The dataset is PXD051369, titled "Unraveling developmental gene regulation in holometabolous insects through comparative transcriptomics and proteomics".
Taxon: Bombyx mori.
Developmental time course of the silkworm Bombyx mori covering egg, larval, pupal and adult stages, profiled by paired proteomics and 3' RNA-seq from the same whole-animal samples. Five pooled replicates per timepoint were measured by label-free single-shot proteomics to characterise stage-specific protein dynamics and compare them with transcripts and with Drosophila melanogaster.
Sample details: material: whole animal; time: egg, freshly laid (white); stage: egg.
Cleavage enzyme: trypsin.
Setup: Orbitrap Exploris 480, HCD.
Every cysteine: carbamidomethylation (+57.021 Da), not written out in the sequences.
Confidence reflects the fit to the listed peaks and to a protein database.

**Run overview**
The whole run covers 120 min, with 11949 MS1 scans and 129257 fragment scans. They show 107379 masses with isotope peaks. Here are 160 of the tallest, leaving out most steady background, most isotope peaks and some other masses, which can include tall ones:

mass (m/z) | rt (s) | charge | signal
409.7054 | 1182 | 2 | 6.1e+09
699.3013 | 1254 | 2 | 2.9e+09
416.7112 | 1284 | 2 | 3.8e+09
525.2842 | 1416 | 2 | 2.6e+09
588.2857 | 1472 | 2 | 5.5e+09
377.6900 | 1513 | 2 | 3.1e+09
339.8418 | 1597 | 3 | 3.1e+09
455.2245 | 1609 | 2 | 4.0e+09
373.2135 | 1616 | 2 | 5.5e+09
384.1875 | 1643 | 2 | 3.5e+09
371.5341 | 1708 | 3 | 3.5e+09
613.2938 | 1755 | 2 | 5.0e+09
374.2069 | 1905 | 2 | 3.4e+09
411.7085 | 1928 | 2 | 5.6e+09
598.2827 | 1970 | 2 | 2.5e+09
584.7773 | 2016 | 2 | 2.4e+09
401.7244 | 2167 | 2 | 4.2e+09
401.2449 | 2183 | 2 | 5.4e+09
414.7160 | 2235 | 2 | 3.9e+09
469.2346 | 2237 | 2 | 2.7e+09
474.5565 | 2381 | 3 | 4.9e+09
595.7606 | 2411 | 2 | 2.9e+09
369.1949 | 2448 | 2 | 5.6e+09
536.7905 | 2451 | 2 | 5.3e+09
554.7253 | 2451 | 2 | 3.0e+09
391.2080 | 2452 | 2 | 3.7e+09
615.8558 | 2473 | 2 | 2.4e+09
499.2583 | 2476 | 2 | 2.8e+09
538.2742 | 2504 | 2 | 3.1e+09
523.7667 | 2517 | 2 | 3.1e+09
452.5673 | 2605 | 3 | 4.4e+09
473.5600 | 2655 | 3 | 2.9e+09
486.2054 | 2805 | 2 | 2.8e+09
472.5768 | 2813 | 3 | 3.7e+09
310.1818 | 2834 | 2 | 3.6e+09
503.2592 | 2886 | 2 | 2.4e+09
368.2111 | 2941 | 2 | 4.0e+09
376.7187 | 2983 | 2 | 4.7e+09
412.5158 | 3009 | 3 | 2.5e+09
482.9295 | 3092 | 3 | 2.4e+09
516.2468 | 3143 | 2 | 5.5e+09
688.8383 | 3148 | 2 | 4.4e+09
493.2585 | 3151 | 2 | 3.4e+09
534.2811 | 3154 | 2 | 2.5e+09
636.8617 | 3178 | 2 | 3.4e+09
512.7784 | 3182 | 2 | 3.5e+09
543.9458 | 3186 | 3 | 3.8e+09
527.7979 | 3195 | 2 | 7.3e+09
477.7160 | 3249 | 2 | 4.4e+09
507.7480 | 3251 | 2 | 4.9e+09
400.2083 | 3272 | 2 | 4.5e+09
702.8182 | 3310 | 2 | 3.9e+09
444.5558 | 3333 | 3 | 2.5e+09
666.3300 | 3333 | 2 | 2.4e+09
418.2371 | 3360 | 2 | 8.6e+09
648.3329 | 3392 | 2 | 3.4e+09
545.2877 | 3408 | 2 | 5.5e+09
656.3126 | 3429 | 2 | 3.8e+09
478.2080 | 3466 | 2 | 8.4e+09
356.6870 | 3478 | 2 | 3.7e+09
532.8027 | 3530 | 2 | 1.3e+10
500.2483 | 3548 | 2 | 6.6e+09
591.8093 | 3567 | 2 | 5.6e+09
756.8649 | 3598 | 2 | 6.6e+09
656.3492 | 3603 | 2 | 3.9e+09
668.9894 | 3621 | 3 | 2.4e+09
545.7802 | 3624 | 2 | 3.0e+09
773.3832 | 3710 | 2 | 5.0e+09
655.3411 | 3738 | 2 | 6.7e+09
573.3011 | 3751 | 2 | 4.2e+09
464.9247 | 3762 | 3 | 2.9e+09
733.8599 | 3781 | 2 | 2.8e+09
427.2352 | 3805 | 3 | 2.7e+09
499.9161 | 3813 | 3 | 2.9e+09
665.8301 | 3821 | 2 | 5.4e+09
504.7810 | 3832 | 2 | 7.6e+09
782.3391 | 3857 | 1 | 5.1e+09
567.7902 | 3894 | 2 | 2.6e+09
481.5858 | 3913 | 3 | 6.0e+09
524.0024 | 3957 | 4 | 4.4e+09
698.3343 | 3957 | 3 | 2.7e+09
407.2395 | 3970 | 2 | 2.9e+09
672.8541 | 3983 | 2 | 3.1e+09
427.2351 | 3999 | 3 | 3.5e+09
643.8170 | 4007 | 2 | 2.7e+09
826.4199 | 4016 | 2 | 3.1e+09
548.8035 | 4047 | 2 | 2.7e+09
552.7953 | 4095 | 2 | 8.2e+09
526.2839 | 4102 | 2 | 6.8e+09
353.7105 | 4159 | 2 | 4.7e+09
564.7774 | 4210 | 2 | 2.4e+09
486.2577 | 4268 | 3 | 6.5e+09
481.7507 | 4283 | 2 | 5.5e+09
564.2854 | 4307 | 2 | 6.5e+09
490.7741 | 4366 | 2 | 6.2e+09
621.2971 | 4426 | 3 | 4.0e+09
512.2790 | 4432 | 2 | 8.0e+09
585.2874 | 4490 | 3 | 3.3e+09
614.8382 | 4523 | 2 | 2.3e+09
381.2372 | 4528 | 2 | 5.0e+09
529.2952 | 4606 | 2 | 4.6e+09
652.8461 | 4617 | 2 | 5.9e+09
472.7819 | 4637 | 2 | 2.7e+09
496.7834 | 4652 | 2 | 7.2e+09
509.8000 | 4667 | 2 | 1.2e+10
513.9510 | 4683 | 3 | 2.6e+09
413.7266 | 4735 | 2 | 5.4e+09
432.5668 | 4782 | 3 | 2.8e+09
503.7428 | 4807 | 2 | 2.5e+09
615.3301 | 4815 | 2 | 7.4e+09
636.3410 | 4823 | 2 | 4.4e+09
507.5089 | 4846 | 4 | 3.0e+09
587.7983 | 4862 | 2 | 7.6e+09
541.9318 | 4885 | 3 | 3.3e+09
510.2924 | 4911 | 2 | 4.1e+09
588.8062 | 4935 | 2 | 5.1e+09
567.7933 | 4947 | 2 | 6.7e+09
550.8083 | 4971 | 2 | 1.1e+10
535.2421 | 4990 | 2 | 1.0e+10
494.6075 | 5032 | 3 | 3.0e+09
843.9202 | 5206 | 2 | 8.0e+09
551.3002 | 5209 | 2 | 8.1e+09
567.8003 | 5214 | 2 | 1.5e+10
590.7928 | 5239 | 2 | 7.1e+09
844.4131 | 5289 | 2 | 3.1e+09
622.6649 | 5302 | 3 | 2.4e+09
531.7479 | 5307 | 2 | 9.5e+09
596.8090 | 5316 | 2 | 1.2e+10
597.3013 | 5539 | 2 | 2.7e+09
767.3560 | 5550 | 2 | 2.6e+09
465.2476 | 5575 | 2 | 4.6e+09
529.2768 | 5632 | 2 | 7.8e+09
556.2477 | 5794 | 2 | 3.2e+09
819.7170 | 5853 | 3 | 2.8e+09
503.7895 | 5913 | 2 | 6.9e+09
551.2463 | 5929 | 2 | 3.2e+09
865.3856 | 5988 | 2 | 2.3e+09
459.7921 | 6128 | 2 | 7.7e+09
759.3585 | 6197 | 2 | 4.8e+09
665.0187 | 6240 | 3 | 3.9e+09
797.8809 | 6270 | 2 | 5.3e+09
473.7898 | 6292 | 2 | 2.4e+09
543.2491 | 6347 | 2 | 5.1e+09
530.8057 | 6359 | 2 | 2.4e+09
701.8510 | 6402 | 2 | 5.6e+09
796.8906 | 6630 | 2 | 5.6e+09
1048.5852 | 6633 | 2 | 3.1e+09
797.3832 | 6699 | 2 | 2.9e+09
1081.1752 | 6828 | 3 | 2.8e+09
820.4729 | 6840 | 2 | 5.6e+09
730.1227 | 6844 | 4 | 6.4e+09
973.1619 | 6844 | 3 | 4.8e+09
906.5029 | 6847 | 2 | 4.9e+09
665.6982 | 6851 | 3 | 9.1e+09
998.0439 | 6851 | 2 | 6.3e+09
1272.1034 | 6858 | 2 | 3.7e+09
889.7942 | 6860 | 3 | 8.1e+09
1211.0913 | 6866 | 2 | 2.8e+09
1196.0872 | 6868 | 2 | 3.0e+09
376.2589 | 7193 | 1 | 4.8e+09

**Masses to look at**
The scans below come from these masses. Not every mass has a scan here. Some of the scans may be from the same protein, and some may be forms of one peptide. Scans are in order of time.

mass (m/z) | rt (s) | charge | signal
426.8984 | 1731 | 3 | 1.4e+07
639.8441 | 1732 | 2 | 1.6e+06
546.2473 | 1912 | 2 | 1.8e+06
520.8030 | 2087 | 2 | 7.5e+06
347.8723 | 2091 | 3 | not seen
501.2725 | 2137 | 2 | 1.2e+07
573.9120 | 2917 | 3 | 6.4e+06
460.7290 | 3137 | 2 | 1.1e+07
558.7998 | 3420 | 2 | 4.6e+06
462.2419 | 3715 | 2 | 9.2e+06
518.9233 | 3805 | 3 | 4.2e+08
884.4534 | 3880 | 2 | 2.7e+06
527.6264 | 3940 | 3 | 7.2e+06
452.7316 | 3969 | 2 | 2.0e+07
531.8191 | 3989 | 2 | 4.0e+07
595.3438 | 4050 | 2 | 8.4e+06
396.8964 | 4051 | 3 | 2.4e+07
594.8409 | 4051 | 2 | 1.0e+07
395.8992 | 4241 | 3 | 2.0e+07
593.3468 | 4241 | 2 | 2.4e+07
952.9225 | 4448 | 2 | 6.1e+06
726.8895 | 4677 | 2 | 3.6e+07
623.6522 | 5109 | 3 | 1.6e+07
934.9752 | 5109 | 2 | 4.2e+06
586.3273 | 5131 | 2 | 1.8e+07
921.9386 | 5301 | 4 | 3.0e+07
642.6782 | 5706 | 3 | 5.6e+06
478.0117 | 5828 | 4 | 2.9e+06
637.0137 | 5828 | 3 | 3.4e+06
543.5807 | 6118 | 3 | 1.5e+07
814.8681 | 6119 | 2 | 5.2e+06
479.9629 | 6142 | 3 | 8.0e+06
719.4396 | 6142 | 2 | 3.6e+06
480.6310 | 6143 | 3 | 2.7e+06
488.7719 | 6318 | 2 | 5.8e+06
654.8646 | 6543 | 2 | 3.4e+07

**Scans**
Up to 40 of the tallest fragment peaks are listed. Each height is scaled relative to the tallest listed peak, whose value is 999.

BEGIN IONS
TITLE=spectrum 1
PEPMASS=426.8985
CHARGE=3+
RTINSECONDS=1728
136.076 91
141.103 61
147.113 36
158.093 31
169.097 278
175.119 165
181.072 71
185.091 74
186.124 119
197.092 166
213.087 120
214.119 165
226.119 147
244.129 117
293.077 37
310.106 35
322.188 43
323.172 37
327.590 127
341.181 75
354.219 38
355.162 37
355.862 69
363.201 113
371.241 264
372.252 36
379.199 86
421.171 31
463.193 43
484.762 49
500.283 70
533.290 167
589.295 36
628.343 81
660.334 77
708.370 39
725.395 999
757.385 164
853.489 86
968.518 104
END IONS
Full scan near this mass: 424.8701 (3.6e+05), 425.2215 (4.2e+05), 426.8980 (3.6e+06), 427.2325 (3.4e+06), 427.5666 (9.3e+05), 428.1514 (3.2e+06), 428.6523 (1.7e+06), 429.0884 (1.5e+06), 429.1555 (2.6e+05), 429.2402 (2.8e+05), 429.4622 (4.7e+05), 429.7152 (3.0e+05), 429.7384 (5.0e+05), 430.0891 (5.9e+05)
Call: VNPDKPQEPVR (prob. 99%)
Interpreted peaks: y_1 175.119, y_3 371.241, y_3(2+) 186.124, y_4 500.283, y_5 628.343, y_6 725.395, y_6(2+) 363.201, y_7 853.489, y_8 968.518, y_8(2+) 484.762, y_9(2+) 533.290, y_9(3+) 355.862, b_2 214.119, y_1-17 158.093, y_6-17 708.370, b_2-17 197.092, int(PD-28) 185.091, int(PD) 213.087, int(PQ) 226.119, int(DK) 244.129, int(PDK) 341.181, int(PQE) 355.162

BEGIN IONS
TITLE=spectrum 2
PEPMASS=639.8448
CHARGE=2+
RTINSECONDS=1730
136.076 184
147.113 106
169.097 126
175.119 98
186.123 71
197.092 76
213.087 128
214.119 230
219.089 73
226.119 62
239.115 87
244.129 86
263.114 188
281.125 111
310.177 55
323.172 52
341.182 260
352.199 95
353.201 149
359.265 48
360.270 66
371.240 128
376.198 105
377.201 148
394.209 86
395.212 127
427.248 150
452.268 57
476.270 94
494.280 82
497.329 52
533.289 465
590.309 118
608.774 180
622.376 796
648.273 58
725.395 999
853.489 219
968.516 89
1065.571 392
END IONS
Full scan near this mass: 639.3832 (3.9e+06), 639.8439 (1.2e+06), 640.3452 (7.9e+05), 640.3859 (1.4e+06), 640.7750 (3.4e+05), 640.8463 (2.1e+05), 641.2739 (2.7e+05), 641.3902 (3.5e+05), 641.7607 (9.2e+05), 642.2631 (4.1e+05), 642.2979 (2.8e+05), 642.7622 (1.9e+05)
Same neutral mass as scan 1, in a different charge state and at about the same time. Shared peaks include that scan's b_2, y_1, y_3, y_6, y_7, y_8 and y_9(2+).
Call: VNPDKPQEPVR (prob. 99%)
Interpreted peaks: y_1 175.119, y_3 371.240, y_6 725.395, y_7 853.489, y_7(2+) 427.248, y_8 968.516, y_9 1065.571, y_9(2+) 533.289, y_10(2+) 590.309, b_2 214.119, b_2-17 197.092, a_2 186.123, int(PD) 213.087, int(PQ) 226.119, int(DK) 244.129, int(PDK) 341.182

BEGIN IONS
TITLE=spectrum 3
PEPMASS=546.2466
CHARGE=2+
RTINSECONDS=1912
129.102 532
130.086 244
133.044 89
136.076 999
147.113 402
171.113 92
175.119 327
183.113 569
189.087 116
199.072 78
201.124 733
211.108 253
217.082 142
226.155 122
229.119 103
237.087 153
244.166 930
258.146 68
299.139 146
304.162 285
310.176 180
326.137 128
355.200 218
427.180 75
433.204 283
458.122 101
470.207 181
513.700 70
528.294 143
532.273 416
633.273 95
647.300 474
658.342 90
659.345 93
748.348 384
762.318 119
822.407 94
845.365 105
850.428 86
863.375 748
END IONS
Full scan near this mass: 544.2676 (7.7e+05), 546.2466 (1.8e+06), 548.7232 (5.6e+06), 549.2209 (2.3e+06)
Call: EVDTDVEER (prob. 99%)
Interpreted peaks: y_1 175.119, y_2 304.162, y_3 433.204, y_4 532.273, y_5 647.300, y_6 748.348, y_7 863.375, b_2 229.119, y_7-18 845.365, b_2-18 211.108, b_3-18 326.137, b_4-18 427.180, a_2 201.124, int(DT-28) 189.087, int(DT-18) 199.072, int(DT) 217.082

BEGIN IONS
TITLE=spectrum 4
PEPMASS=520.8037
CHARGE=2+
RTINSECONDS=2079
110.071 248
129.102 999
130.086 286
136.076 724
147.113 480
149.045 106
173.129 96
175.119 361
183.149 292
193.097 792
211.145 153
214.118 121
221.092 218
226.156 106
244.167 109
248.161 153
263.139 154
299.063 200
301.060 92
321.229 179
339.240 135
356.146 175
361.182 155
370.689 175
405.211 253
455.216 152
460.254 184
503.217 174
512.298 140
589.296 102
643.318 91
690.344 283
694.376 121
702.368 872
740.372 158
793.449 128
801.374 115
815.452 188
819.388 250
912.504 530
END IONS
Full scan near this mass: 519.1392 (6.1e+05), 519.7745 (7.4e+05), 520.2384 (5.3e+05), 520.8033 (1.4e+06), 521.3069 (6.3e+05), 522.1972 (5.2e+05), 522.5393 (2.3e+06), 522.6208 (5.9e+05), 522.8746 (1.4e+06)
Call: KPLPEEVTK (prob. 99%)
Interpreted peaks: y_1 147.113, y_2 248.161, y_6 702.368, y_7 815.452, y_8 912.504, b_2 226.156, b_3 339.240, b_6 694.376, b_7 793.449, y_1-18 129.102, y_1-17 130.086, b_3-18 321.229, int(PEE) 356.146, int(PEEV) 455.216
Probable second peptide in the scan: GYETEVGER (2+, m/z 520.24): y_1 175.119, b_2 221.092, y_3 361.182, y_4 460.254, y_5 589.296, y_6 690.344, y_7 819.388

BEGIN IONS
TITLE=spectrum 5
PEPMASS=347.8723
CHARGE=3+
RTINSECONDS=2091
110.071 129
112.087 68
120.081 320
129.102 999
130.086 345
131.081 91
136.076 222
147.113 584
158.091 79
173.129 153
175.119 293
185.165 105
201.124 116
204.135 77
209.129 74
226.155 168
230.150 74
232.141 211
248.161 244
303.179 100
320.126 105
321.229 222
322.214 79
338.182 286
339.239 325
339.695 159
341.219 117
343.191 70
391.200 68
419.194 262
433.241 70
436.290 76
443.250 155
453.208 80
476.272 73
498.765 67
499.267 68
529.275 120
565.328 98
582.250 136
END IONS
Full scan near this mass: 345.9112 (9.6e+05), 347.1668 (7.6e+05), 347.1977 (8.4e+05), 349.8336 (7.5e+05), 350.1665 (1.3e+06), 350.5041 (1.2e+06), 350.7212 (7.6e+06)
Call: KPLPEEVTK with an M+1 precursor (prob. 99%)
Interpreted peaks: y_1 147.113, y_2 248.161, y_4 476.272, b_2 226.155, b_3 339.239, b_4 436.290, b_5 565.328, y_1-18 129.102, y_1-17 130.086, y_2-18 230.150, b_2-17 209.129, b_3-18 321.229, b_3-17 322.214

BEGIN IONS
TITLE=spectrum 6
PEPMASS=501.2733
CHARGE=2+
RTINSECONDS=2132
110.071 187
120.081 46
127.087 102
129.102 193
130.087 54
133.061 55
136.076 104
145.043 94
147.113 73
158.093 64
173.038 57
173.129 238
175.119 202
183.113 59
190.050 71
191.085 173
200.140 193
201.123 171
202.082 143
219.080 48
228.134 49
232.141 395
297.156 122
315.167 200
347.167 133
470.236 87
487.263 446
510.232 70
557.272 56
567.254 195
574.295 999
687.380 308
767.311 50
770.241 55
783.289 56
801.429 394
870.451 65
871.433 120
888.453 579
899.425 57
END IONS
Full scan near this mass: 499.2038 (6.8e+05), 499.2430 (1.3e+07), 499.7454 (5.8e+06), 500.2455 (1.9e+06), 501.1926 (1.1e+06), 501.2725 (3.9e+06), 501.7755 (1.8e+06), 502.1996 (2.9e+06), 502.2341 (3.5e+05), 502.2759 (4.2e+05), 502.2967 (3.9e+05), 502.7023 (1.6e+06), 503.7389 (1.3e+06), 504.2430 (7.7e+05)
Call: ISNISPNTR (prob. 99%)
Interpreted peaks: y_1 175.119, y_4 487.263, y_5 574.295, y_6 687.380, y_7 801.429, y_8 888.453, b_2 201.123, b_3 315.167, y_1-17 158.093, y_4-17 470.236, y_5-17 557.272, y_8-18 870.451, y_8-17 871.433, b_2-18 183.113, b_3-18 297.156, a_2 173.129, int(NI-28) 200.140, int(SN) 202.082, int(NI) 228.134

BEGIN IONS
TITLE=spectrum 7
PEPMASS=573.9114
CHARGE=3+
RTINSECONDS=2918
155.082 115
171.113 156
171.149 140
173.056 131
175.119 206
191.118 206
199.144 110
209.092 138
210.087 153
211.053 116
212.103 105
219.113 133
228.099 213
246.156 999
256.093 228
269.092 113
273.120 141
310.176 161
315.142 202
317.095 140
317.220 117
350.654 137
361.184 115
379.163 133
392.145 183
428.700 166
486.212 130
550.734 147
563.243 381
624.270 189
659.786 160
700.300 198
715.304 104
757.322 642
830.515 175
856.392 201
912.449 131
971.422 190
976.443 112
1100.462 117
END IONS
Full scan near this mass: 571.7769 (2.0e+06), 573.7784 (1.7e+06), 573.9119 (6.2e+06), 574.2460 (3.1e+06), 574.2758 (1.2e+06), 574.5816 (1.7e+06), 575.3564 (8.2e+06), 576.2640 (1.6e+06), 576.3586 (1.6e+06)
Call: DGTQAFEDVGHSDDAR (prob. 99%)
Interpreted peaks: y_1 175.119, y_2 246.156, y_3 361.184, y_5 563.243, y_6 700.300, y_6(2+) 350.654, y_7 757.322, y_7(2+) 379.163, y_8 856.392, y_8(2+) 428.700, y_9 971.422, y_9(2+) 486.212, y_10 1100.462, y_10(2+) 550.734, y_11(2+) 624.270, y_12(2+) 659.786, b_2 173.056, y_5-18(2+) 273.120, y_13-17(2+) 715.304, b_3-18 256.093, int(AF-28) 191.118, int(AF) 219.113, int(FED) 392.145

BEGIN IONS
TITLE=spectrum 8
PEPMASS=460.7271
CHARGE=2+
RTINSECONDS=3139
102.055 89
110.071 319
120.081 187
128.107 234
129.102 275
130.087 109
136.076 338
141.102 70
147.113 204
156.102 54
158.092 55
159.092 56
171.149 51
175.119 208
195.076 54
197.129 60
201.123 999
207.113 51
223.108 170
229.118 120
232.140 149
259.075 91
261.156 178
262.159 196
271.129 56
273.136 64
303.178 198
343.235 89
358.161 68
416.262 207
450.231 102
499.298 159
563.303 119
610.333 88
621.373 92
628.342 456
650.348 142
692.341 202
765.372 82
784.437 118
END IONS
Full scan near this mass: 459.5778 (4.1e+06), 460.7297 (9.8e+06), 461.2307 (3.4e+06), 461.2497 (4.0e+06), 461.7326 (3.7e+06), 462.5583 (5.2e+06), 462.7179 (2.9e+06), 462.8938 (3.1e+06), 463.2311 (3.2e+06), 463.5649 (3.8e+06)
Call: DIEM[Oxidation]LAGR (prob. 99%)
Interpreted peaks: y_1 175.119, y_2 232.140, y_3 303.178, y_4 416.262, y_5 563.303, y_6 692.341, b_2 229.118, b_3 358.161, y_1-17 158.092, y_5-64 499.298, y_6-64 628.342, a_2 201.123, Imm-E 102.055

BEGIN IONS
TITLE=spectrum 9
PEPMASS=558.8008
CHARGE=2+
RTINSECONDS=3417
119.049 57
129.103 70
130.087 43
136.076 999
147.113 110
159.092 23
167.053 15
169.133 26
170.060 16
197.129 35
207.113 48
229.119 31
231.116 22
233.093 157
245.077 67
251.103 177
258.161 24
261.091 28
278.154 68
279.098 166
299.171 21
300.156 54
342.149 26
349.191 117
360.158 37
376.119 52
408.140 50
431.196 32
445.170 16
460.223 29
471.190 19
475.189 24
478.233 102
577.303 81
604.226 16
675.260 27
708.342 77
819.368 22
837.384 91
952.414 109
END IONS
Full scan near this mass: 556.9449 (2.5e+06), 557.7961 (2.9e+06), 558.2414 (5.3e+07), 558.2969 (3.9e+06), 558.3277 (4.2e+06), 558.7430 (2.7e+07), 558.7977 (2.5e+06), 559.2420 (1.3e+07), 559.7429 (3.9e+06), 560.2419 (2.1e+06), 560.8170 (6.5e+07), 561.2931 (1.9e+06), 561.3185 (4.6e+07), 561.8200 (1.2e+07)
Call: unassigned
Several fragments fit a peptide of similar m/z: YDEMVEAMK (2+, m/z 558.24): y_1 147.113, y_2 278.154, b_2 279.098, y_3 349.191, b_3 408.140, y_4 478.233, y_5 577.303, y_6 708.342, y_7 837.384, y_8 952.414

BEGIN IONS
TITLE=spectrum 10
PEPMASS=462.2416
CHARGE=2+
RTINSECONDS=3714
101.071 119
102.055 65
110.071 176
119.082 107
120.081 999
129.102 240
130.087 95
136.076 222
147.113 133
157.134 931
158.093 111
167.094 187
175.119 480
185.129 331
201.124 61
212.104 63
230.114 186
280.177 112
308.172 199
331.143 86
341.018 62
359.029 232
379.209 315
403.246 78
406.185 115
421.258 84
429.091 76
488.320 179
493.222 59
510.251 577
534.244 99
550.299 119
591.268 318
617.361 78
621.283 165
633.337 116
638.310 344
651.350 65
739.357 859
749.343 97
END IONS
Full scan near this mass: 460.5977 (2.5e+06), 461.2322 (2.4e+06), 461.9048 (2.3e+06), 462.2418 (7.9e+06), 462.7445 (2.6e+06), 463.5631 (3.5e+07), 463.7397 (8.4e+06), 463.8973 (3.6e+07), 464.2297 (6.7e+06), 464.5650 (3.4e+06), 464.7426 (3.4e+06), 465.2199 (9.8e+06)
Call: ALTQMGFR (prob. 99%)
Interpreted peaks: y_1 175.119, y_3 379.209, y_4 510.251, y_5 638.310, y_6 739.357, b_2 185.129, y_1-17 158.093, y_4-17 493.222, y_5-17 621.283, a_2 157.134, int(TQ-18) 212.104, int(TQ) 230.114, Imm-Q 101.071, Imm-F 120.081

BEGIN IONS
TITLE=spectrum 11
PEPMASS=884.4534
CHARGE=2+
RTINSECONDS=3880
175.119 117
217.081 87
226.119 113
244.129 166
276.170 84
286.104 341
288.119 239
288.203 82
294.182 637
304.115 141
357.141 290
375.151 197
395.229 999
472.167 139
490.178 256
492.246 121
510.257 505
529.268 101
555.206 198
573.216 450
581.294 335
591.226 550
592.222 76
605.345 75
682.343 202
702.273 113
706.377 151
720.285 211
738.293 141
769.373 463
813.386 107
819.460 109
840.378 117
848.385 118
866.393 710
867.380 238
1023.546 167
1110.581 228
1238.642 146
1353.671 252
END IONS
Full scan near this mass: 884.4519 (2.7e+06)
Call: AVDKDQSGFITSTELR with an M+1 precursor (prob. 90%)
Interpreted peaks: y_1 175.119, y_2 288.203, y_6 706.377, y_7 819.460, y_9 1023.546, y_10 1110.581, y_11 1238.642, y_12 1353.671, b_5 529.268

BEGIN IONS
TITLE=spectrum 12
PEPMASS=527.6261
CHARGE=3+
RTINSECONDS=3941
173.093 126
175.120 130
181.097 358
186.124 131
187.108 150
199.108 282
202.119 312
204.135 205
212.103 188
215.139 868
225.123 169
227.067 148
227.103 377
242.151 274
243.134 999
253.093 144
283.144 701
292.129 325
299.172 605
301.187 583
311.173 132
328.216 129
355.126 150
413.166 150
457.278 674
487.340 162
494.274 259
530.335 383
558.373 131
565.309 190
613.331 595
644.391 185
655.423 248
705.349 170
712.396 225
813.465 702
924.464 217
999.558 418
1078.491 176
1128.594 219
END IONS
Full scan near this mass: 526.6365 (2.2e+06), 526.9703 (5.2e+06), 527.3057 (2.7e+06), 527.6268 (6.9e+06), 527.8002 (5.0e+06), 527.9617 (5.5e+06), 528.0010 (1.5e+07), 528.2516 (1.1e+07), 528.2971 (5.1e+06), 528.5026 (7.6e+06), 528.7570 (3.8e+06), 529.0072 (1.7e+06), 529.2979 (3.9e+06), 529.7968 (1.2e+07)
Call: LELPEGETGPAAIRK (prob. 99%)
Interpreted peaks: y_4 487.340, y_5 558.373, y_6 655.423, y_6(2+) 328.216, y_10 999.558, y_11 1128.594, y_12(2+) 613.331, b_2 243.134, b_2-18 225.123, a_2 215.139, int(PEGE) 413.166

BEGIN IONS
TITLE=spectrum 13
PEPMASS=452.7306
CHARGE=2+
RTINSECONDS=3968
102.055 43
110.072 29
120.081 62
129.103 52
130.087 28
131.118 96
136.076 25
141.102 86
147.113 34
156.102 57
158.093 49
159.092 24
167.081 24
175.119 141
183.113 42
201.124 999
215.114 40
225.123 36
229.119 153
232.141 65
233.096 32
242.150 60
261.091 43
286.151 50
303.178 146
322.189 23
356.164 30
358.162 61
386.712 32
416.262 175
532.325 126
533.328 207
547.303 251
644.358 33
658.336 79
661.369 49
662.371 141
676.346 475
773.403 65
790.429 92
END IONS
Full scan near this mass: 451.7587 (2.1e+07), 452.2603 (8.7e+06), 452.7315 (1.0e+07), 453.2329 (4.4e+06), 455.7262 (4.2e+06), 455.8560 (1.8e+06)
Against scan 8, this peptide measures about 15.99 Da lighter. Shared peaks include that scan's b_2, b_3, y_1, y_2, y_3 and y_4. Shifted by that mass: that scan's y_5 to 547.303, y_6 to 676.346.
Call: DIEMLAGR (prob. 99%)
Interpreted peaks: y_1 175.119, y_2 232.141, y_3 303.178, y_4 416.262, y_5 547.303, y_6 676.346, b_2 229.119, b_3 358.162, y_1-17 158.093, y_2-17 215.114, y_3-17 286.151, y_6-18 658.336, a_2 201.124, int(EM-28) 233.096, int(LAG) 242.150, int(EM) 261.091, Imm-E 102.055

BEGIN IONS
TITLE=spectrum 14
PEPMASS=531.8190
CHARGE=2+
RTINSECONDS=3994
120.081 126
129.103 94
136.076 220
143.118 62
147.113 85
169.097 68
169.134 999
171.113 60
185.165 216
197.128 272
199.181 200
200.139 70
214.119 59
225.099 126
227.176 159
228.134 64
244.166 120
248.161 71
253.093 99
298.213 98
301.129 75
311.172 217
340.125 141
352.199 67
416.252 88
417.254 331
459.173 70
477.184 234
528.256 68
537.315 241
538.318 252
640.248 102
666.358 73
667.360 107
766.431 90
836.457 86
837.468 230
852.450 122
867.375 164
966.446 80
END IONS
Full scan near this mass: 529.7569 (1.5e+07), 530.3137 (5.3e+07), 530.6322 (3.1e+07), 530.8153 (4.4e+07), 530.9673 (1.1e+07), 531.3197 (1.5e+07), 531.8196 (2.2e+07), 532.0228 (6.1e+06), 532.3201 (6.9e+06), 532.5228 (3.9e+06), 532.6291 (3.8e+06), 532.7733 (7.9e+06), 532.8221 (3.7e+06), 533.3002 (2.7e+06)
Call: LLAVEPAPPR (prob. 90%)
Interpreted peaks: y_5 537.315, y_6 666.358, y_8 836.457, b_2 227.176, b_3 298.213, y_3-17 352.199, a_2 199.181

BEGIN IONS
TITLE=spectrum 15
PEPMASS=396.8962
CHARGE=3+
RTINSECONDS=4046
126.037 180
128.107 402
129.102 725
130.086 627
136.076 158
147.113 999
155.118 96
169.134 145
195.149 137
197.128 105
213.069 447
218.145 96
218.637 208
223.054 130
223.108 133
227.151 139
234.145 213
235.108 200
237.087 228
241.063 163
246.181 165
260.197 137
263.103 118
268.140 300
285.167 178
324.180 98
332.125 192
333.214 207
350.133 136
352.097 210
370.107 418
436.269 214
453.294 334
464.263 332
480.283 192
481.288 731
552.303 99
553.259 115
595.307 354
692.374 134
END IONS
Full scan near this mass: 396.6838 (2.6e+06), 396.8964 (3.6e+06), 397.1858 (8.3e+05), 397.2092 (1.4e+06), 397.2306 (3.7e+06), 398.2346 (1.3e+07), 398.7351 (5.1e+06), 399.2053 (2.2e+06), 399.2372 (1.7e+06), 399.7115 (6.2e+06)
Call: QRPVIDFSVK (prob. 99%)
Interpreted peaks: y_1 147.113, y_2 246.181, y_3 333.214, y_4 480.283, y_5 595.307, b_2 285.167, b_4 481.288, y_1-18 129.102, y_1-17 130.086, b_2-17 268.140, b_4-17 464.263, b_6-17 692.374, a_4 453.294, int(PV-28) 169.134, int(PV) 197.128, int(FS) 235.108, int(DF) 263.103, int(DFS-18) 332.125, int(DFS) 350.133

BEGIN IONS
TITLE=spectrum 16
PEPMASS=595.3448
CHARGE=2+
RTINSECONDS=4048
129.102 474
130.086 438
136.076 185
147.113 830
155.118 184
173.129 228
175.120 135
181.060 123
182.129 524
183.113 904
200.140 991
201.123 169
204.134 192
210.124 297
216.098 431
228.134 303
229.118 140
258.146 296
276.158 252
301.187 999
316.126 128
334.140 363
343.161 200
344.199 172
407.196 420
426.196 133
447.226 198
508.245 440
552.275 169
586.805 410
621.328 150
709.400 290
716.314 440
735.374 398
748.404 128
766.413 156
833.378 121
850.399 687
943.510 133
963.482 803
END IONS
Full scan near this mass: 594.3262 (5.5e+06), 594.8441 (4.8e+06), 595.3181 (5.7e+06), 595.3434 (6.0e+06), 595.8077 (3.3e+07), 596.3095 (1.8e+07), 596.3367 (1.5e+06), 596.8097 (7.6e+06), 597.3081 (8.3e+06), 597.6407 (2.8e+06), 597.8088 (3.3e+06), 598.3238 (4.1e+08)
Call: QRPVIDFSVK with an M+1 precursor (prob. 70%) / something unlisted (prob. 30%)
Interpreted peaks: y_1 147.113, b_6 709.400, b_8 943.510, y_1-18 129.102, y_1-17 130.086

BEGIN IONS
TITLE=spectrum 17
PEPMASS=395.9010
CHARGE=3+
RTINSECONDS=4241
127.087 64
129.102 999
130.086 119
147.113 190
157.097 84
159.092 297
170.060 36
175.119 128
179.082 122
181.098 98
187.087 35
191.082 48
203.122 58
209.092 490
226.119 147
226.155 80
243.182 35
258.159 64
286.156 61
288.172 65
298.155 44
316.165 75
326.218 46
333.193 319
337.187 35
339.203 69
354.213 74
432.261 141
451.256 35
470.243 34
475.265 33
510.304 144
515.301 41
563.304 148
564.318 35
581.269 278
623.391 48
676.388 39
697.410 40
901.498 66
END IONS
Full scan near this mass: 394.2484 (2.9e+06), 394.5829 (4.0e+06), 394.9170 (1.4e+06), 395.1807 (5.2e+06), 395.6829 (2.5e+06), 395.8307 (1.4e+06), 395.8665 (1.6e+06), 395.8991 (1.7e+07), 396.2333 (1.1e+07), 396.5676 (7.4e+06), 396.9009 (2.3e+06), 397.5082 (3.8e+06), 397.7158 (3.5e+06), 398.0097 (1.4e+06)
Call: GVKPQIMVWK (prob. 90%)
Interpreted peaks: y_1 147.113, y_2 333.193, y_3 432.261, y_4 563.304, y_5 676.388, y_7 901.498, y_7(2+) 451.256, y_8(2+) 515.301, b_2 157.097, b_5 510.304, b_6 623.391, y_1-17 130.086, y_2-17 316.165, a_2 129.102, int(PQ) 226.119, int(KP) 226.155, int(VW-28) 258.159, int(VW) 286.156, int(PQI) 339.203, int(KPQ) 354.213, int(PQIM) 470.243, Imm-W 159.092

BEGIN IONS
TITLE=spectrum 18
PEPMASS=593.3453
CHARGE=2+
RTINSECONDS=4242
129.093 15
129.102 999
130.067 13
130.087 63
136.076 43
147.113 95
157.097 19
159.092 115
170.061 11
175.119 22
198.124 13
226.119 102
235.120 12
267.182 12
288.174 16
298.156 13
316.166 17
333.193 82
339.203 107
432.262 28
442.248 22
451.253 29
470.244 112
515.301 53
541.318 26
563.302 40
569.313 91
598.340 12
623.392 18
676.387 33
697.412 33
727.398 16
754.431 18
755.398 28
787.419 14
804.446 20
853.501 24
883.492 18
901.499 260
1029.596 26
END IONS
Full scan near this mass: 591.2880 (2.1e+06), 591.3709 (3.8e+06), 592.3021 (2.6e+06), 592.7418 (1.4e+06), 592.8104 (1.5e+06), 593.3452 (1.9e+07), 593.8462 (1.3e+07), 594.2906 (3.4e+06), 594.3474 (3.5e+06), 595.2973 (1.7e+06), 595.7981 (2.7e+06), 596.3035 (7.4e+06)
The same neutral mass as scan 17, in a different charge state and at about the same time. Shared peaks include that scan's y_1, y_2, y_3, y_4, y_5, y_7, y_7(2+) and y_8(2+).
Call: GVKPQIMVWK (prob. 99%)
Interpreted peaks: y_1 147.113, y_2 333.193, y_3 432.262, y_4 563.302, y_5 676.387, y_6 804.446, y_7 901.499, y_7(2+) 451.253, y_8 1029.596, y_8(2+) 515.301, b_2 157.097, b_6 623.392, b_7 754.431, b_8 853.501, y_1-17 130.087, y_2-17 316.166, y_6-17 787.419, b_3-18 267.182, a_2 129.102, int(PQ-28) 198.124, int(PQ) 226.119, int(PQI) 339.203, int(PQIM) 470.244, int(PQIMV) 569.313, int(PQIMVW) 755.398, Imm-W 159.092

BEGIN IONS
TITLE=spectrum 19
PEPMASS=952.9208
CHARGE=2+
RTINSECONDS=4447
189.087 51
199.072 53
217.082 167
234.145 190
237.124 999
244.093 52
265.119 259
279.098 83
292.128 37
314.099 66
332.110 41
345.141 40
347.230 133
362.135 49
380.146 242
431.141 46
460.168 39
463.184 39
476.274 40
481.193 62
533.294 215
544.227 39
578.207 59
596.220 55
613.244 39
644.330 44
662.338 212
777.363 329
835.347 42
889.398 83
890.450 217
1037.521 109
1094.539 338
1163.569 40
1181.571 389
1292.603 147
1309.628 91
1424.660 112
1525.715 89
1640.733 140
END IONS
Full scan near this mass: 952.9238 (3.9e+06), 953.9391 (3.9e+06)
Call: TYDTDQSGFIDEGELSK (prob. 99%)
Interpreted peaks: y_2 234.145, y_3 347.230, y_4 476.274, y_5 533.294, y_6 662.338, y_7 777.363, y_8 890.450, y_9 1037.521, y_10 1094.539, y_11 1181.571, y_12 1309.628, y_13 1424.660, y_14 1525.715, y_15 1640.733, b_2 265.119, b_3 380.146, b_4 481.193, b_5 596.220, y_6-18 644.330, y_11-18 1163.569, y_12-17 1292.603, b_3-18 362.135, b_4-18 463.184, b_5-18 578.207, a_2 237.124, int(DT-28) 189.087, int(DT-18) 199.072, int(DT) 217.082, int(DQ) 244.093, int(YD) 279.098, int(SGF) 292.128, int(DTD-18) 314.099, int(DTD) 332.110, int(TDQ) 345.141, int(DEGE) 431.141, int(DTDQ) 460.168

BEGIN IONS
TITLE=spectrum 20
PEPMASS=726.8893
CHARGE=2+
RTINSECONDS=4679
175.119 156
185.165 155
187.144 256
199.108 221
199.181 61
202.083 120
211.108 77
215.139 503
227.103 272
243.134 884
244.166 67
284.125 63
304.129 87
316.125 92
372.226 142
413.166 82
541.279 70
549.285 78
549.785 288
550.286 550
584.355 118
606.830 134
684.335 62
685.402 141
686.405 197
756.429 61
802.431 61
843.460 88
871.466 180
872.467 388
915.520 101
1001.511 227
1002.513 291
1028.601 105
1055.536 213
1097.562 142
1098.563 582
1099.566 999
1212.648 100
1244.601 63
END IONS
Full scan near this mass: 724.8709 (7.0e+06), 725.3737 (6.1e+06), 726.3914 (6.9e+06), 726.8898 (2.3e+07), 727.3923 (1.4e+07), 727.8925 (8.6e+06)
Relative to scan 12, this peptide measures about 128.09 Da lighter. The peaks in common include scan 12's b_2. Shifted by that mass, divided by the ion's charge: that scan's y_10 to 871.466 (y_9 here), y_12(2+) to 549.285 (y_11(2+) here).
Call: LELPEGETGPAAIR (prob. 90%)
Interpreted peaks: y_1 175.119, y_6 584.355, y_7 685.402, y_9 871.466, y_11 1097.562, y_11(2+) 549.285, b_2 243.134, a_2 215.139, int(PEG) 284.125, int(PEGE) 413.166

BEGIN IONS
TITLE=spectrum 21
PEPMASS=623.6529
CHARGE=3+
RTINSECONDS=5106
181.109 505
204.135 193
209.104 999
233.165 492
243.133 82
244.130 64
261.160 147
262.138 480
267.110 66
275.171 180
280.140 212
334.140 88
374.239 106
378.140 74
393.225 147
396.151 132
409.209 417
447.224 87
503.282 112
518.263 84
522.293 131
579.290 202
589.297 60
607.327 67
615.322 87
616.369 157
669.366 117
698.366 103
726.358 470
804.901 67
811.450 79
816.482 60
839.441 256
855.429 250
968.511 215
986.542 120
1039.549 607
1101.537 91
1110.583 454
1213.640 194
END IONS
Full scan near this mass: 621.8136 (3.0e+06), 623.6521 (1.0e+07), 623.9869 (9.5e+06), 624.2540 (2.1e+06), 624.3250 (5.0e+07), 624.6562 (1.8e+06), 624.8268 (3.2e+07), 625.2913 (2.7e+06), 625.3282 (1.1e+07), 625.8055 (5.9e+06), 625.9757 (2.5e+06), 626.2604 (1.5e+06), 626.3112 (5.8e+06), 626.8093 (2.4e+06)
Call: FLEEHPGGADSLLEVAGK (prob. 90%)
Interpreted peaks: y_2 204.135, y_3 275.171, y_4 374.239, y_5 503.282, y_6 616.369, y_8 816.482, y_13 1213.640, y_13(2+) 607.327, y_16(2+) 804.901, b_2 261.160, a_2 233.165, int(EEH-18) 378.140, int(EEH) 396.151
Probable second peptide in the scan: HAALGEFIFDK (2+, m/z 624.33): b_2 209.104, y_2 262.138, b_3 280.140, b_4 393.225, y_3 409.209, y_4 522.293, b_6 579.290, y_5 669.366, b_7 726.358, b_8 839.441, y_7 855.429, y_8 968.511, y_9 1039.549, b_10 1101.537, y_10 1110.583

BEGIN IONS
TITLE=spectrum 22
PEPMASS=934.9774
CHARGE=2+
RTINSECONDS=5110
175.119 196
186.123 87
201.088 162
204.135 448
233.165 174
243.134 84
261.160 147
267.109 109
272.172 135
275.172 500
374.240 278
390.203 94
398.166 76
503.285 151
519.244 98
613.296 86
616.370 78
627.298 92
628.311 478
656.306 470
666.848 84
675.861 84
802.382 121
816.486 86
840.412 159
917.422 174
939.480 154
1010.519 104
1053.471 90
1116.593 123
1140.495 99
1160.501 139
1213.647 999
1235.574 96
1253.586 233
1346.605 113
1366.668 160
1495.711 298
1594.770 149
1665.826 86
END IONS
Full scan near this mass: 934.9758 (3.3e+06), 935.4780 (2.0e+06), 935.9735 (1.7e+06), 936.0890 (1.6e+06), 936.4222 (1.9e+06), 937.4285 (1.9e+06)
The same neutral mass as scan 21, in a different charge state and at about the same time. Shared peaks include that scan's b_2, y_2, y_3, y_4, y_5, y_6, y_8 and y_13.
Call: FLEEHPGGADSLLEVAGK (prob. 99%)
Interpreted peaks: y_2 204.135, y_3 275.172, y_4 374.240, y_5 503.285, y_6 616.370, y_8 816.486, y_12 1116.593, y_13 1213.647, y_14(2+) 675.861, b_2 261.160, b_3 390.203, b_4 519.244, b_5 656.306, b_10 1053.471, b_11 1140.495, b_12 1253.586, b_12(2+) 627.298, b_13 1366.668, b_14 1495.711, b_15 1594.770, b_16 1665.826, y_2-18 186.123, y_14-18(2+) 666.848, b_12-18 1235.574, a_2 233.165, a_5 628.311, int(LE) 243.134, int(EH) 267.109, int(PGGAD) 398.166

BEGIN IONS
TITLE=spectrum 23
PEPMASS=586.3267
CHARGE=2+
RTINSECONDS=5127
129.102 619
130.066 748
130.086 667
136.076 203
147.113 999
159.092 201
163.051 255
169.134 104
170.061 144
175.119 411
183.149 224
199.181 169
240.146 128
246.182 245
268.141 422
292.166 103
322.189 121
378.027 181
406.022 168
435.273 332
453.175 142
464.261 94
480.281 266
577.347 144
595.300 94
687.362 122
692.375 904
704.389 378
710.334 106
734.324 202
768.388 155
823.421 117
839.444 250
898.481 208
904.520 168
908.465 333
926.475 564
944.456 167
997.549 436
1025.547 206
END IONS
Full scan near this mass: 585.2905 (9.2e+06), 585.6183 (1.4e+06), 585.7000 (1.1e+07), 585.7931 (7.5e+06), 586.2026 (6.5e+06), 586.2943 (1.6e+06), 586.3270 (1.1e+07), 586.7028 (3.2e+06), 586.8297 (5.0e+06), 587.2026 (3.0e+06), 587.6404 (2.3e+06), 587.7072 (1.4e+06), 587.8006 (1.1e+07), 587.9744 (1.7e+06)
Compared with scan 15, the neutral mass is about 17.03 Da lighter. The peaks in common include scan 15's y_1, y_2 and y_4. Shifted by that mass: scan 15's b_2 to 268.141, b_4 to 464.261.
Call: [Gln->pyro-Glu]-QRPVIDFSVK (prob. 99%)
Interpreted peaks: y_1 147.113, y_2 246.182, y_4 480.281, y_8 904.520, b_2 268.141, b_4 464.261, b_5 577.347, b_6 692.375, b_7 839.444, b_8 926.475, b_9 1025.547, y_1-18 129.102, y_1-17 130.086, b_8-18 908.465, a_2 240.146, a_8 898.481, a_9 997.549

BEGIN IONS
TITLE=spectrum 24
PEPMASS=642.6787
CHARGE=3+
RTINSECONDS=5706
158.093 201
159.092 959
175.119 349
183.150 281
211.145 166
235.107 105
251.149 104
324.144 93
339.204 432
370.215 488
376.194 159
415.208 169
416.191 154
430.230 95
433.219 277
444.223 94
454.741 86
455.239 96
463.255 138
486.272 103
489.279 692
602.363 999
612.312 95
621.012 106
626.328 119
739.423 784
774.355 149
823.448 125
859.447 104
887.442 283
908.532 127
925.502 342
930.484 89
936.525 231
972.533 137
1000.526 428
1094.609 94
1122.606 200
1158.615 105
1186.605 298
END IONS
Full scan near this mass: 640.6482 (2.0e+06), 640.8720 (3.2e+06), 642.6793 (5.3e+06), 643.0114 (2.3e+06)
Call: M[Oxidation]SQRPTGILWHLLSNR with an M+1 precursor (prob. 95%)
Interpreted peaks: y_1 175.119, y_3 376.194, y_4 489.279, y_5 602.363, y_6 739.423, y_6(2+) 370.215, y_7 925.502, y_7(2+) 463.255, b_7 774.355, b_8 887.442, b_8(2+) 444.223, b_9 1000.526, b_10 1186.605, y_1-17 158.093, y_7-17(2+) 454.741, b_4-64 455.239, b_8-64 823.448, b_9-64 936.525, b_10-64 1122.606, a_8 859.447, a_9 972.533, a_10 1158.615, prec-64(3+) 621.012, int(HL) 251.149, int(WH) 324.144, Imm-W 159.092

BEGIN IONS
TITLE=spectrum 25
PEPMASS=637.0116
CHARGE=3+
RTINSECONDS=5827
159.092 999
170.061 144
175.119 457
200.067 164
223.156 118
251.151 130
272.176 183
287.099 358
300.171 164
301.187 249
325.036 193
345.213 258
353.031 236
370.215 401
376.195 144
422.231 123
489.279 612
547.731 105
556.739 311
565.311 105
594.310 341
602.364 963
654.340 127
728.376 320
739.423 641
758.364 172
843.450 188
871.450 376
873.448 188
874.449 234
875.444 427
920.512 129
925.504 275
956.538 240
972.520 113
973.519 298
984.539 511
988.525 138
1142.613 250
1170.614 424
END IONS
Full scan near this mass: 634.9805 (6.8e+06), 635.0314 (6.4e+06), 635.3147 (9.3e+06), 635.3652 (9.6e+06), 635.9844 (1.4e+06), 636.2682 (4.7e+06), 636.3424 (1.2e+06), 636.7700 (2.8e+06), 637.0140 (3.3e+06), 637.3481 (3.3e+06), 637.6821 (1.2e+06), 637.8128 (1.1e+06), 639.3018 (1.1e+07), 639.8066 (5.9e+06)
Call: MSQRPTGILWHLLSNR (prob. 99%)
Interpreted peaks: y_1 175.119, y_3 376.195, y_4 489.279, y_5 602.364, y_6 739.423, y_6(2+) 370.215, y_7 925.504, b_7 758.364, b_8 871.450, b_9 984.539, b_10 1170.614, b_11(2+) 654.340, a_8 843.450, a_9 956.538, a_10 1142.613, int(HL-28) 223.156, int(HL) 251.151, int(LW-28) 272.176, int(LW) 300.171, Imm-W 159.092

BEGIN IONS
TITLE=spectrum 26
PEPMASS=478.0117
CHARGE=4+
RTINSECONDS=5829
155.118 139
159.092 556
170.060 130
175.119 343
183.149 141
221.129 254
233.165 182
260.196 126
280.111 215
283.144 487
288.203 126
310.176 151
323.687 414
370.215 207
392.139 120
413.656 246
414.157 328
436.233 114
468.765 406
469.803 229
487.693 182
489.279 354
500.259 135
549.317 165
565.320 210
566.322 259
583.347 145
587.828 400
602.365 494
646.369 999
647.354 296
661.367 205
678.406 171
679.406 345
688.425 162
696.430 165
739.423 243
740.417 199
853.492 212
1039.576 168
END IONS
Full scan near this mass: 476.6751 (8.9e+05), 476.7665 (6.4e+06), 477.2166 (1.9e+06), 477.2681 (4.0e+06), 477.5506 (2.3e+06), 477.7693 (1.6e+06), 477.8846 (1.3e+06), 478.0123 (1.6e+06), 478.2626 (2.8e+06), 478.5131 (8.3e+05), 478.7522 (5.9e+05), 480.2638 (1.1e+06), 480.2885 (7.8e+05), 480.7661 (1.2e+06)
The same neutral mass as scan 25, at another charge and at about the same time. Shared peaks include scan 25's y_1, y_4, y_5, y_6 and y_6(2+).
Call: MSQRPTGILWHLLSNR (prob. 90%)
Interpreted peaks: y_1 175.119, y_4 489.279, y_5 602.365, y_6 739.423, y_6(2+) 370.215, y_11-18(2+) 646.369, Imm-W 159.092

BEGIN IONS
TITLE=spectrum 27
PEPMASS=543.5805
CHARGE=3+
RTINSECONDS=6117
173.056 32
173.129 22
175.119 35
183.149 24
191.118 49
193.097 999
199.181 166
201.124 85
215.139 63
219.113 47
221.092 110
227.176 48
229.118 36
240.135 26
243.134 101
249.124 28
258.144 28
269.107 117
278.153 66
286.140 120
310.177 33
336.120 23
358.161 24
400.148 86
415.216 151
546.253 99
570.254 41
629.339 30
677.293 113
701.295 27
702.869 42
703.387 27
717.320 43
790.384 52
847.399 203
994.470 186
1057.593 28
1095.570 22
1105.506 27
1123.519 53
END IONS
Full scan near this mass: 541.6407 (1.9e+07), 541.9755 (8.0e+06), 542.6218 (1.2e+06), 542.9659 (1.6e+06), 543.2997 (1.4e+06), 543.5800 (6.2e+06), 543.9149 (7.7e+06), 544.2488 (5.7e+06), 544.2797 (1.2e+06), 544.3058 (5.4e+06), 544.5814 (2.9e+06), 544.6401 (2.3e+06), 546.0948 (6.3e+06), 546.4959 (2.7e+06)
Call: GYGDLEFGLMMHMK (prob. 99%)
Interpreted peaks: y_2 278.153, y_3 415.216, y_4 546.253, y_5 677.293, y_6 790.384, y_7 847.399, y_8 994.470, y_9 1123.519, b_2 221.092, y_9-18 1105.506, a_2 193.097, int(GD) 173.056, int(DL-28) 201.124, int(LE-28) 215.139, int(DL) 229.118, int(LE) 243.134, int(MH) 269.107, int(GDL) 286.140, int(YGD) 336.120, int(DLE) 358.161, int(MMH) 400.148

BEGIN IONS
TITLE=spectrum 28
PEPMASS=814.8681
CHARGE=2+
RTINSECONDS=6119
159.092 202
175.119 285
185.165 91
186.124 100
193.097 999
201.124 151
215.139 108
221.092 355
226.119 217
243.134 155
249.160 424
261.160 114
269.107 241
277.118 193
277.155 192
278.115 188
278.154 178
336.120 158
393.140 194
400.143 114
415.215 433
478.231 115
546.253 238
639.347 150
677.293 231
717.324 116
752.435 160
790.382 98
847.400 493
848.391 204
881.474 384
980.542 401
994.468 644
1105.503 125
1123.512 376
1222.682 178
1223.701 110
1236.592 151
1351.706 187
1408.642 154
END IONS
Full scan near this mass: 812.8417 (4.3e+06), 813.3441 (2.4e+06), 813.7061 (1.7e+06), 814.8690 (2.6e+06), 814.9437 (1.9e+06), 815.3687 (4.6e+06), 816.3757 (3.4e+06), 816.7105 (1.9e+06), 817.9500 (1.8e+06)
The same neutral mass as scan 27, at another charge and at about the same time. Shared peaks include that scan's y_2, y_3, y_4, y_5, y_6, y_7, y_8 and y_9.
Call: GYGDLEFGLMMHMK (prob. 99%)
Interpreted peaks: y_2 278.154, y_3 415.215, y_4 546.253, y_5 677.293, y_6 790.382, y_7 847.400, y_8 994.468, y_9 1123.512, y_10 1236.592, y_12 1408.642, b_2 221.092, b_3 278.115, b_4 393.140, y_9-18 1105.503, a_2 193.097, int(LE-28) 215.139, int(LE) 243.134, int(MH) 269.107, int(EF) 277.118, int(YGD) 336.120

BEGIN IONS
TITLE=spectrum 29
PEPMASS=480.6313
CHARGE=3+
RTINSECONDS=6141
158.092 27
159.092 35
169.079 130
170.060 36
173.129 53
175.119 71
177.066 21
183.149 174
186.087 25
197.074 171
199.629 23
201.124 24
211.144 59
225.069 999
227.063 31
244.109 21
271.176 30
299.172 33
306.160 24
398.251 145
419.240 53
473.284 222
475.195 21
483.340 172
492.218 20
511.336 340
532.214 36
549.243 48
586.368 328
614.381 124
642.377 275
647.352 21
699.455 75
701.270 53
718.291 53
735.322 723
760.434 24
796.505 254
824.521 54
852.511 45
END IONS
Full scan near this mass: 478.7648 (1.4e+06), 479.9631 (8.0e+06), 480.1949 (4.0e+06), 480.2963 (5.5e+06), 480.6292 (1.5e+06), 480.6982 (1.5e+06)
Call: RLQLMPILGQLR with an M+2 precursor (prob. 99%)
Interpreted peaks: y_1 175.119, y_4 473.284, y_5 586.368, y_6 699.455, y_7 796.505, b_3 398.251, b_3(2+) 199.629, b_4 511.336, b_5 642.377, b_7 852.511, y_1-17 158.092, y_2-17 271.176, a_4 483.340, a_5 614.381, a_7 824.521, int(LGQ) 299.172

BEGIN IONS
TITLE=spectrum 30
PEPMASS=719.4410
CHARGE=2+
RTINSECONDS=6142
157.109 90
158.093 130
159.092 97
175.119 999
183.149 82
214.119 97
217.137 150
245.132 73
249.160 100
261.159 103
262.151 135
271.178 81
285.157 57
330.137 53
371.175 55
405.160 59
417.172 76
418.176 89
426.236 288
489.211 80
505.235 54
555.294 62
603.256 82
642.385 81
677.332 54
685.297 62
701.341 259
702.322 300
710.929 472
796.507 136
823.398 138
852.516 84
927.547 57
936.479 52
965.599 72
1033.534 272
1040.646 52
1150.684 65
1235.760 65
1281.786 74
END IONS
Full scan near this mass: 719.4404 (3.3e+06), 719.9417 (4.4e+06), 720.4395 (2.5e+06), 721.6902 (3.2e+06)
Call: RLQLMPILGQLR (prob. 99%)
Interpreted peaks: y_1 175.119, y_7 796.507, y_8 927.547, y_9 1040.646, y_11 1281.786, b_5 642.385, b_7 852.516, b_8 965.599, b_10 1150.684, y_1-18 157.109, y_1-17 158.093, y_2-17 271.178, prec-17(2+) 710.929, int(LM-28) 217.137, int(LM) 245.132

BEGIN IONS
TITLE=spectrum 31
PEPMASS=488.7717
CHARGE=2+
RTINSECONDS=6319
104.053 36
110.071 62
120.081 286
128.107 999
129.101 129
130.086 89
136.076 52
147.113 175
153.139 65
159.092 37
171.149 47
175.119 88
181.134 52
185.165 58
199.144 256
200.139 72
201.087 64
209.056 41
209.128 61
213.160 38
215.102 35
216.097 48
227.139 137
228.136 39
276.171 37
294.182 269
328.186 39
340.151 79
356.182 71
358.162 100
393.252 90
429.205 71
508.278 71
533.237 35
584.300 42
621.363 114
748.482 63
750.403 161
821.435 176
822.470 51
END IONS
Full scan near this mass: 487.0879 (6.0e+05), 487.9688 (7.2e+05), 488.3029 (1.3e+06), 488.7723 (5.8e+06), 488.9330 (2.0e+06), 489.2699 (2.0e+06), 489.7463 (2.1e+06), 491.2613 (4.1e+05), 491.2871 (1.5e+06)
Call: [Acetyl]-LAELDVFK (prob. 85%) / something unlisted (prob. 15%)
Interpreted peaks: y_1 147.113, y_2 294.182, y_3 393.252, y_4 508.278, y_5 621.363, y_6 750.403, y_7 821.435, b_2 227.139, b_3 356.182, b_5 584.300, y_1-18 129.101, y_1-17 130.086, y_2-18 276.171, b_2-18 209.128, a_1 128.107, a_2 199.144, a_3 328.186, int(AE) 201.087, int(DV) 215.102, int(ELD-18) 340.151, int(ELD) 358.162, Imm-F 120.081

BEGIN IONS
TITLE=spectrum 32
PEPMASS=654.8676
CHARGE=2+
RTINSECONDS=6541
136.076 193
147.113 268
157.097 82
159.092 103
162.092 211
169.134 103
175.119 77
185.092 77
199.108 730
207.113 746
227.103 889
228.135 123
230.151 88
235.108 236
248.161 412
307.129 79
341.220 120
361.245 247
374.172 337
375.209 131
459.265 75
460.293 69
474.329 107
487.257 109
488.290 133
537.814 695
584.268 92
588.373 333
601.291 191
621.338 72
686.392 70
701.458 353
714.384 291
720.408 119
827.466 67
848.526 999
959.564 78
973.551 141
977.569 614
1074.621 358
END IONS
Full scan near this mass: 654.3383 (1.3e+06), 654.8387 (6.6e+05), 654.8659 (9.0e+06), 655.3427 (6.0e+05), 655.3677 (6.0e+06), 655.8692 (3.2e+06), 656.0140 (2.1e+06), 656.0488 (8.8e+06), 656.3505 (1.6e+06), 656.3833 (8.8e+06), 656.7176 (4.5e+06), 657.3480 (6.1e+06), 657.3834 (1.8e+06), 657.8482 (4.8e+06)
Call: FSPEFINILTK (prob. 90%)
Interpreted peaks: y_1 147.113, y_2 248.161, y_3 361.245, y_4 474.329, y_5 588.373, y_6 701.458, y_7 848.526, y_8 977.569, y_9 1074.621, y_9(2+) 537.814, b_2 235.108, y_2-18 230.151, y_8-18 959.564, a_2 207.113, int(SP-28) 157.097, int(SP) 185.092, int(PE-28) 199.108, int(PE) 227.103, int(IN) 228.135, int(INI) 341.220, int(PEF) 374.172, int(PEFI) 487.257, int(FINI) 488.290, int(PEFINI) 714.384

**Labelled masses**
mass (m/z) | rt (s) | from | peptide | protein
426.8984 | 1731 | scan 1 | VNPDKPQEPVR | Methenyltetrahydrofolate synthase domain-containing protein (A0A8R2AK25)
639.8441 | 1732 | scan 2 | VNPDKPQEPVR | Methenyltetrahydrofolate synthase domain-containing protein (A0A8R2AK25)
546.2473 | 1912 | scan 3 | EVDTDVEER | Methenyltetrahydrofolate synthase domain-containing protein (A0A8R2AK25)
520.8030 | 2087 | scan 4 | KPLPEEVTK | Methenyltetrahydrofolate synthase domain-containing protein (A0A8R2AK25)
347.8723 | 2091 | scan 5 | KPLPEEVTK with an M+1 precursor | Methenyltetrahydrofolate synthase domain-containing protein (A0A8R2AK25)
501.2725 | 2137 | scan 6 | ISNISPNTR | Methenyltetrahydrofolate synthase domain-containing protein (A0A8R2AK25)
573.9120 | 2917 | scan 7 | DGTQAFEDVGHSDDAR | Cytochrome b5 (A0A8R2HNH8)
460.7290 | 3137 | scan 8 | DIEM[Oxidation]LAGR | Methenyltetrahydrofolate synthase domain-containing protein (A0A8R2AK25)
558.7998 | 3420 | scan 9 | not assigned | -
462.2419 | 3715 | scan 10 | ALTQMGFR | EF-hand domain-containing protein (A0A8R2LYK2)
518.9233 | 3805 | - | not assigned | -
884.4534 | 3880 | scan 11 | AVDKDQSGFITSTELR with an M+1 precursor | EF-hand domain-containing protein (A0A8R2LYK2)
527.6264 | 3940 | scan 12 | LELPEGETGPAAIRK | Methenyltetrahydrofolate synthase domain-containing protein (A0A8R2AK25)
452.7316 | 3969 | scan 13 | DIEMLAGR | Methenyltetrahydrofolate synthase domain-containing protein (A0A8R2AK25)
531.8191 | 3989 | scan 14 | LLAVEPAPPR | Methenyltetrahydrofolate synthase domain-containing protein (A0A8R2AK25)
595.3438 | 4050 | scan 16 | QRPVIDFSVK with an M+1 precursor (uncertain) | Methenyltetrahydrofolate synthase domain-containing protein (A0A8R2AK25), if the peptide is right
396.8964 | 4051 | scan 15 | QRPVIDFSVK | Methenyltetrahydrofolate synthase domain-containing protein (A0A8R2AK25)
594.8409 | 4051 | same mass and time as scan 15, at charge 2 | QRPVIDFSVK | Methenyltetrahydrofolate synthase domain-containing protein (A0A8R2AK25)
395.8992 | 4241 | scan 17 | GVKPQIMVWK | Methenyltetrahydrofolate synthase domain-containing protein (A0A8R2AK25)
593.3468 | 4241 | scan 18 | GVKPQIMVWK | Methenyltetrahydrofolate synthase domain-containing protein (A0A8R2AK25)
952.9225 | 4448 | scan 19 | TYDTDQSGFIDEGELSK | EF-hand domain-containing protein (A0A8R2LYK2)
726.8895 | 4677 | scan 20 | LELPEGETGPAAIR | Methenyltetrahydrofolate synthase domain-containing protein (A0A8R2AK25)
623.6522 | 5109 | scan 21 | FLEEHPGGADSLLEVAGK | Cytochrome b5 (A0A8R2HNH8)
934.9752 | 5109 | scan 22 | FLEEHPGGADSLLEVAGK | Cytochrome b5 (A0A8R2HNH8)
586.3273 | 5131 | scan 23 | [Gln->pyro-Glu]-QRPVIDFSVK | Methenyltetrahydrofolate synthase domain-containing protein (A0A8R2AK25)
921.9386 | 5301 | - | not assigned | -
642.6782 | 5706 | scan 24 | M[Oxidation]SQRPTGILWHLLSNR with an M+1 precursor | Methenyltetrahydrofolate synthase domain-containing protein (A0A8R2AK25)
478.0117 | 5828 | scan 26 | MSQRPTGILWHLLSNR | Methenyltetrahydrofolate synthase domain-containing protein (A0A8R2AK25)
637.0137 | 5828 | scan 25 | MSQRPTGILWHLLSNR | Methenyltetrahydrofolate synthase domain-containing protein (A0A8R2AK25)
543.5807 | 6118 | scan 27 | GYGDLEFGLMMHMK | Methenyltetrahydrofolate synthase domain-containing protein (A0A8R2AK25)
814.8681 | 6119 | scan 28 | GYGDLEFGLMMHMK | Methenyltetrahydrofolate synthase domain-containing protein (A0A8R2AK25)
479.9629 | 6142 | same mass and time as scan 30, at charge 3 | RLQLMPILGQLR | Methenyltetrahydrofolate synthase domain-containing protein (A0A8R2AK25)
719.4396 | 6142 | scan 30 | RLQLMPILGQLR | Methenyltetrahydrofolate synthase domain-containing protein (A0A8R2AK25)
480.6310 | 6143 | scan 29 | RLQLMPILGQLR with an M+2 precursor | Methenyltetrahydrofolate synthase domain-containing protein (A0A8R2AK25)
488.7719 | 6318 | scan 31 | [Acetyl]-LAELDVFK | Methenyltetrahydrofolate synthase domain-containing protein (A0A8R2AK25)
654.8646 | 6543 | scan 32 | FSPEFINILTK | EF-hand domain-containing protein (A0A8R2LYK2)

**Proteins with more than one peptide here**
- Scans 1, 2, 3, 4, 5, 6, 8, 12, 13, 14, 15, 17, 18, 20, 23, 24, 25, 26, 27, 28, 29, 30 and 31: 14 peptides of Methenyltetrahydrofolate synthase domain-containing protein (A0A8R2AK25). These scans cover residues 22-30, 70-77, 84-94, 119-133, 177-190, 238-273, 279-287, 354-372, 384-393 and 448-457 of its 477 residues. Scan 16 may belong here too.
- Scans 7, 21 and 22: 2 peptides of Cytochrome b5 (A0A8R2HNH8). These scans cover residues 33-66 of its 185 residues.
- Scans 10, 11, 19 and 32: 4 peptides of EF-hand domain-containing protein (A0A8R2LYK2). These scans cover residues 47-62 and 114-149 of its 204 residues.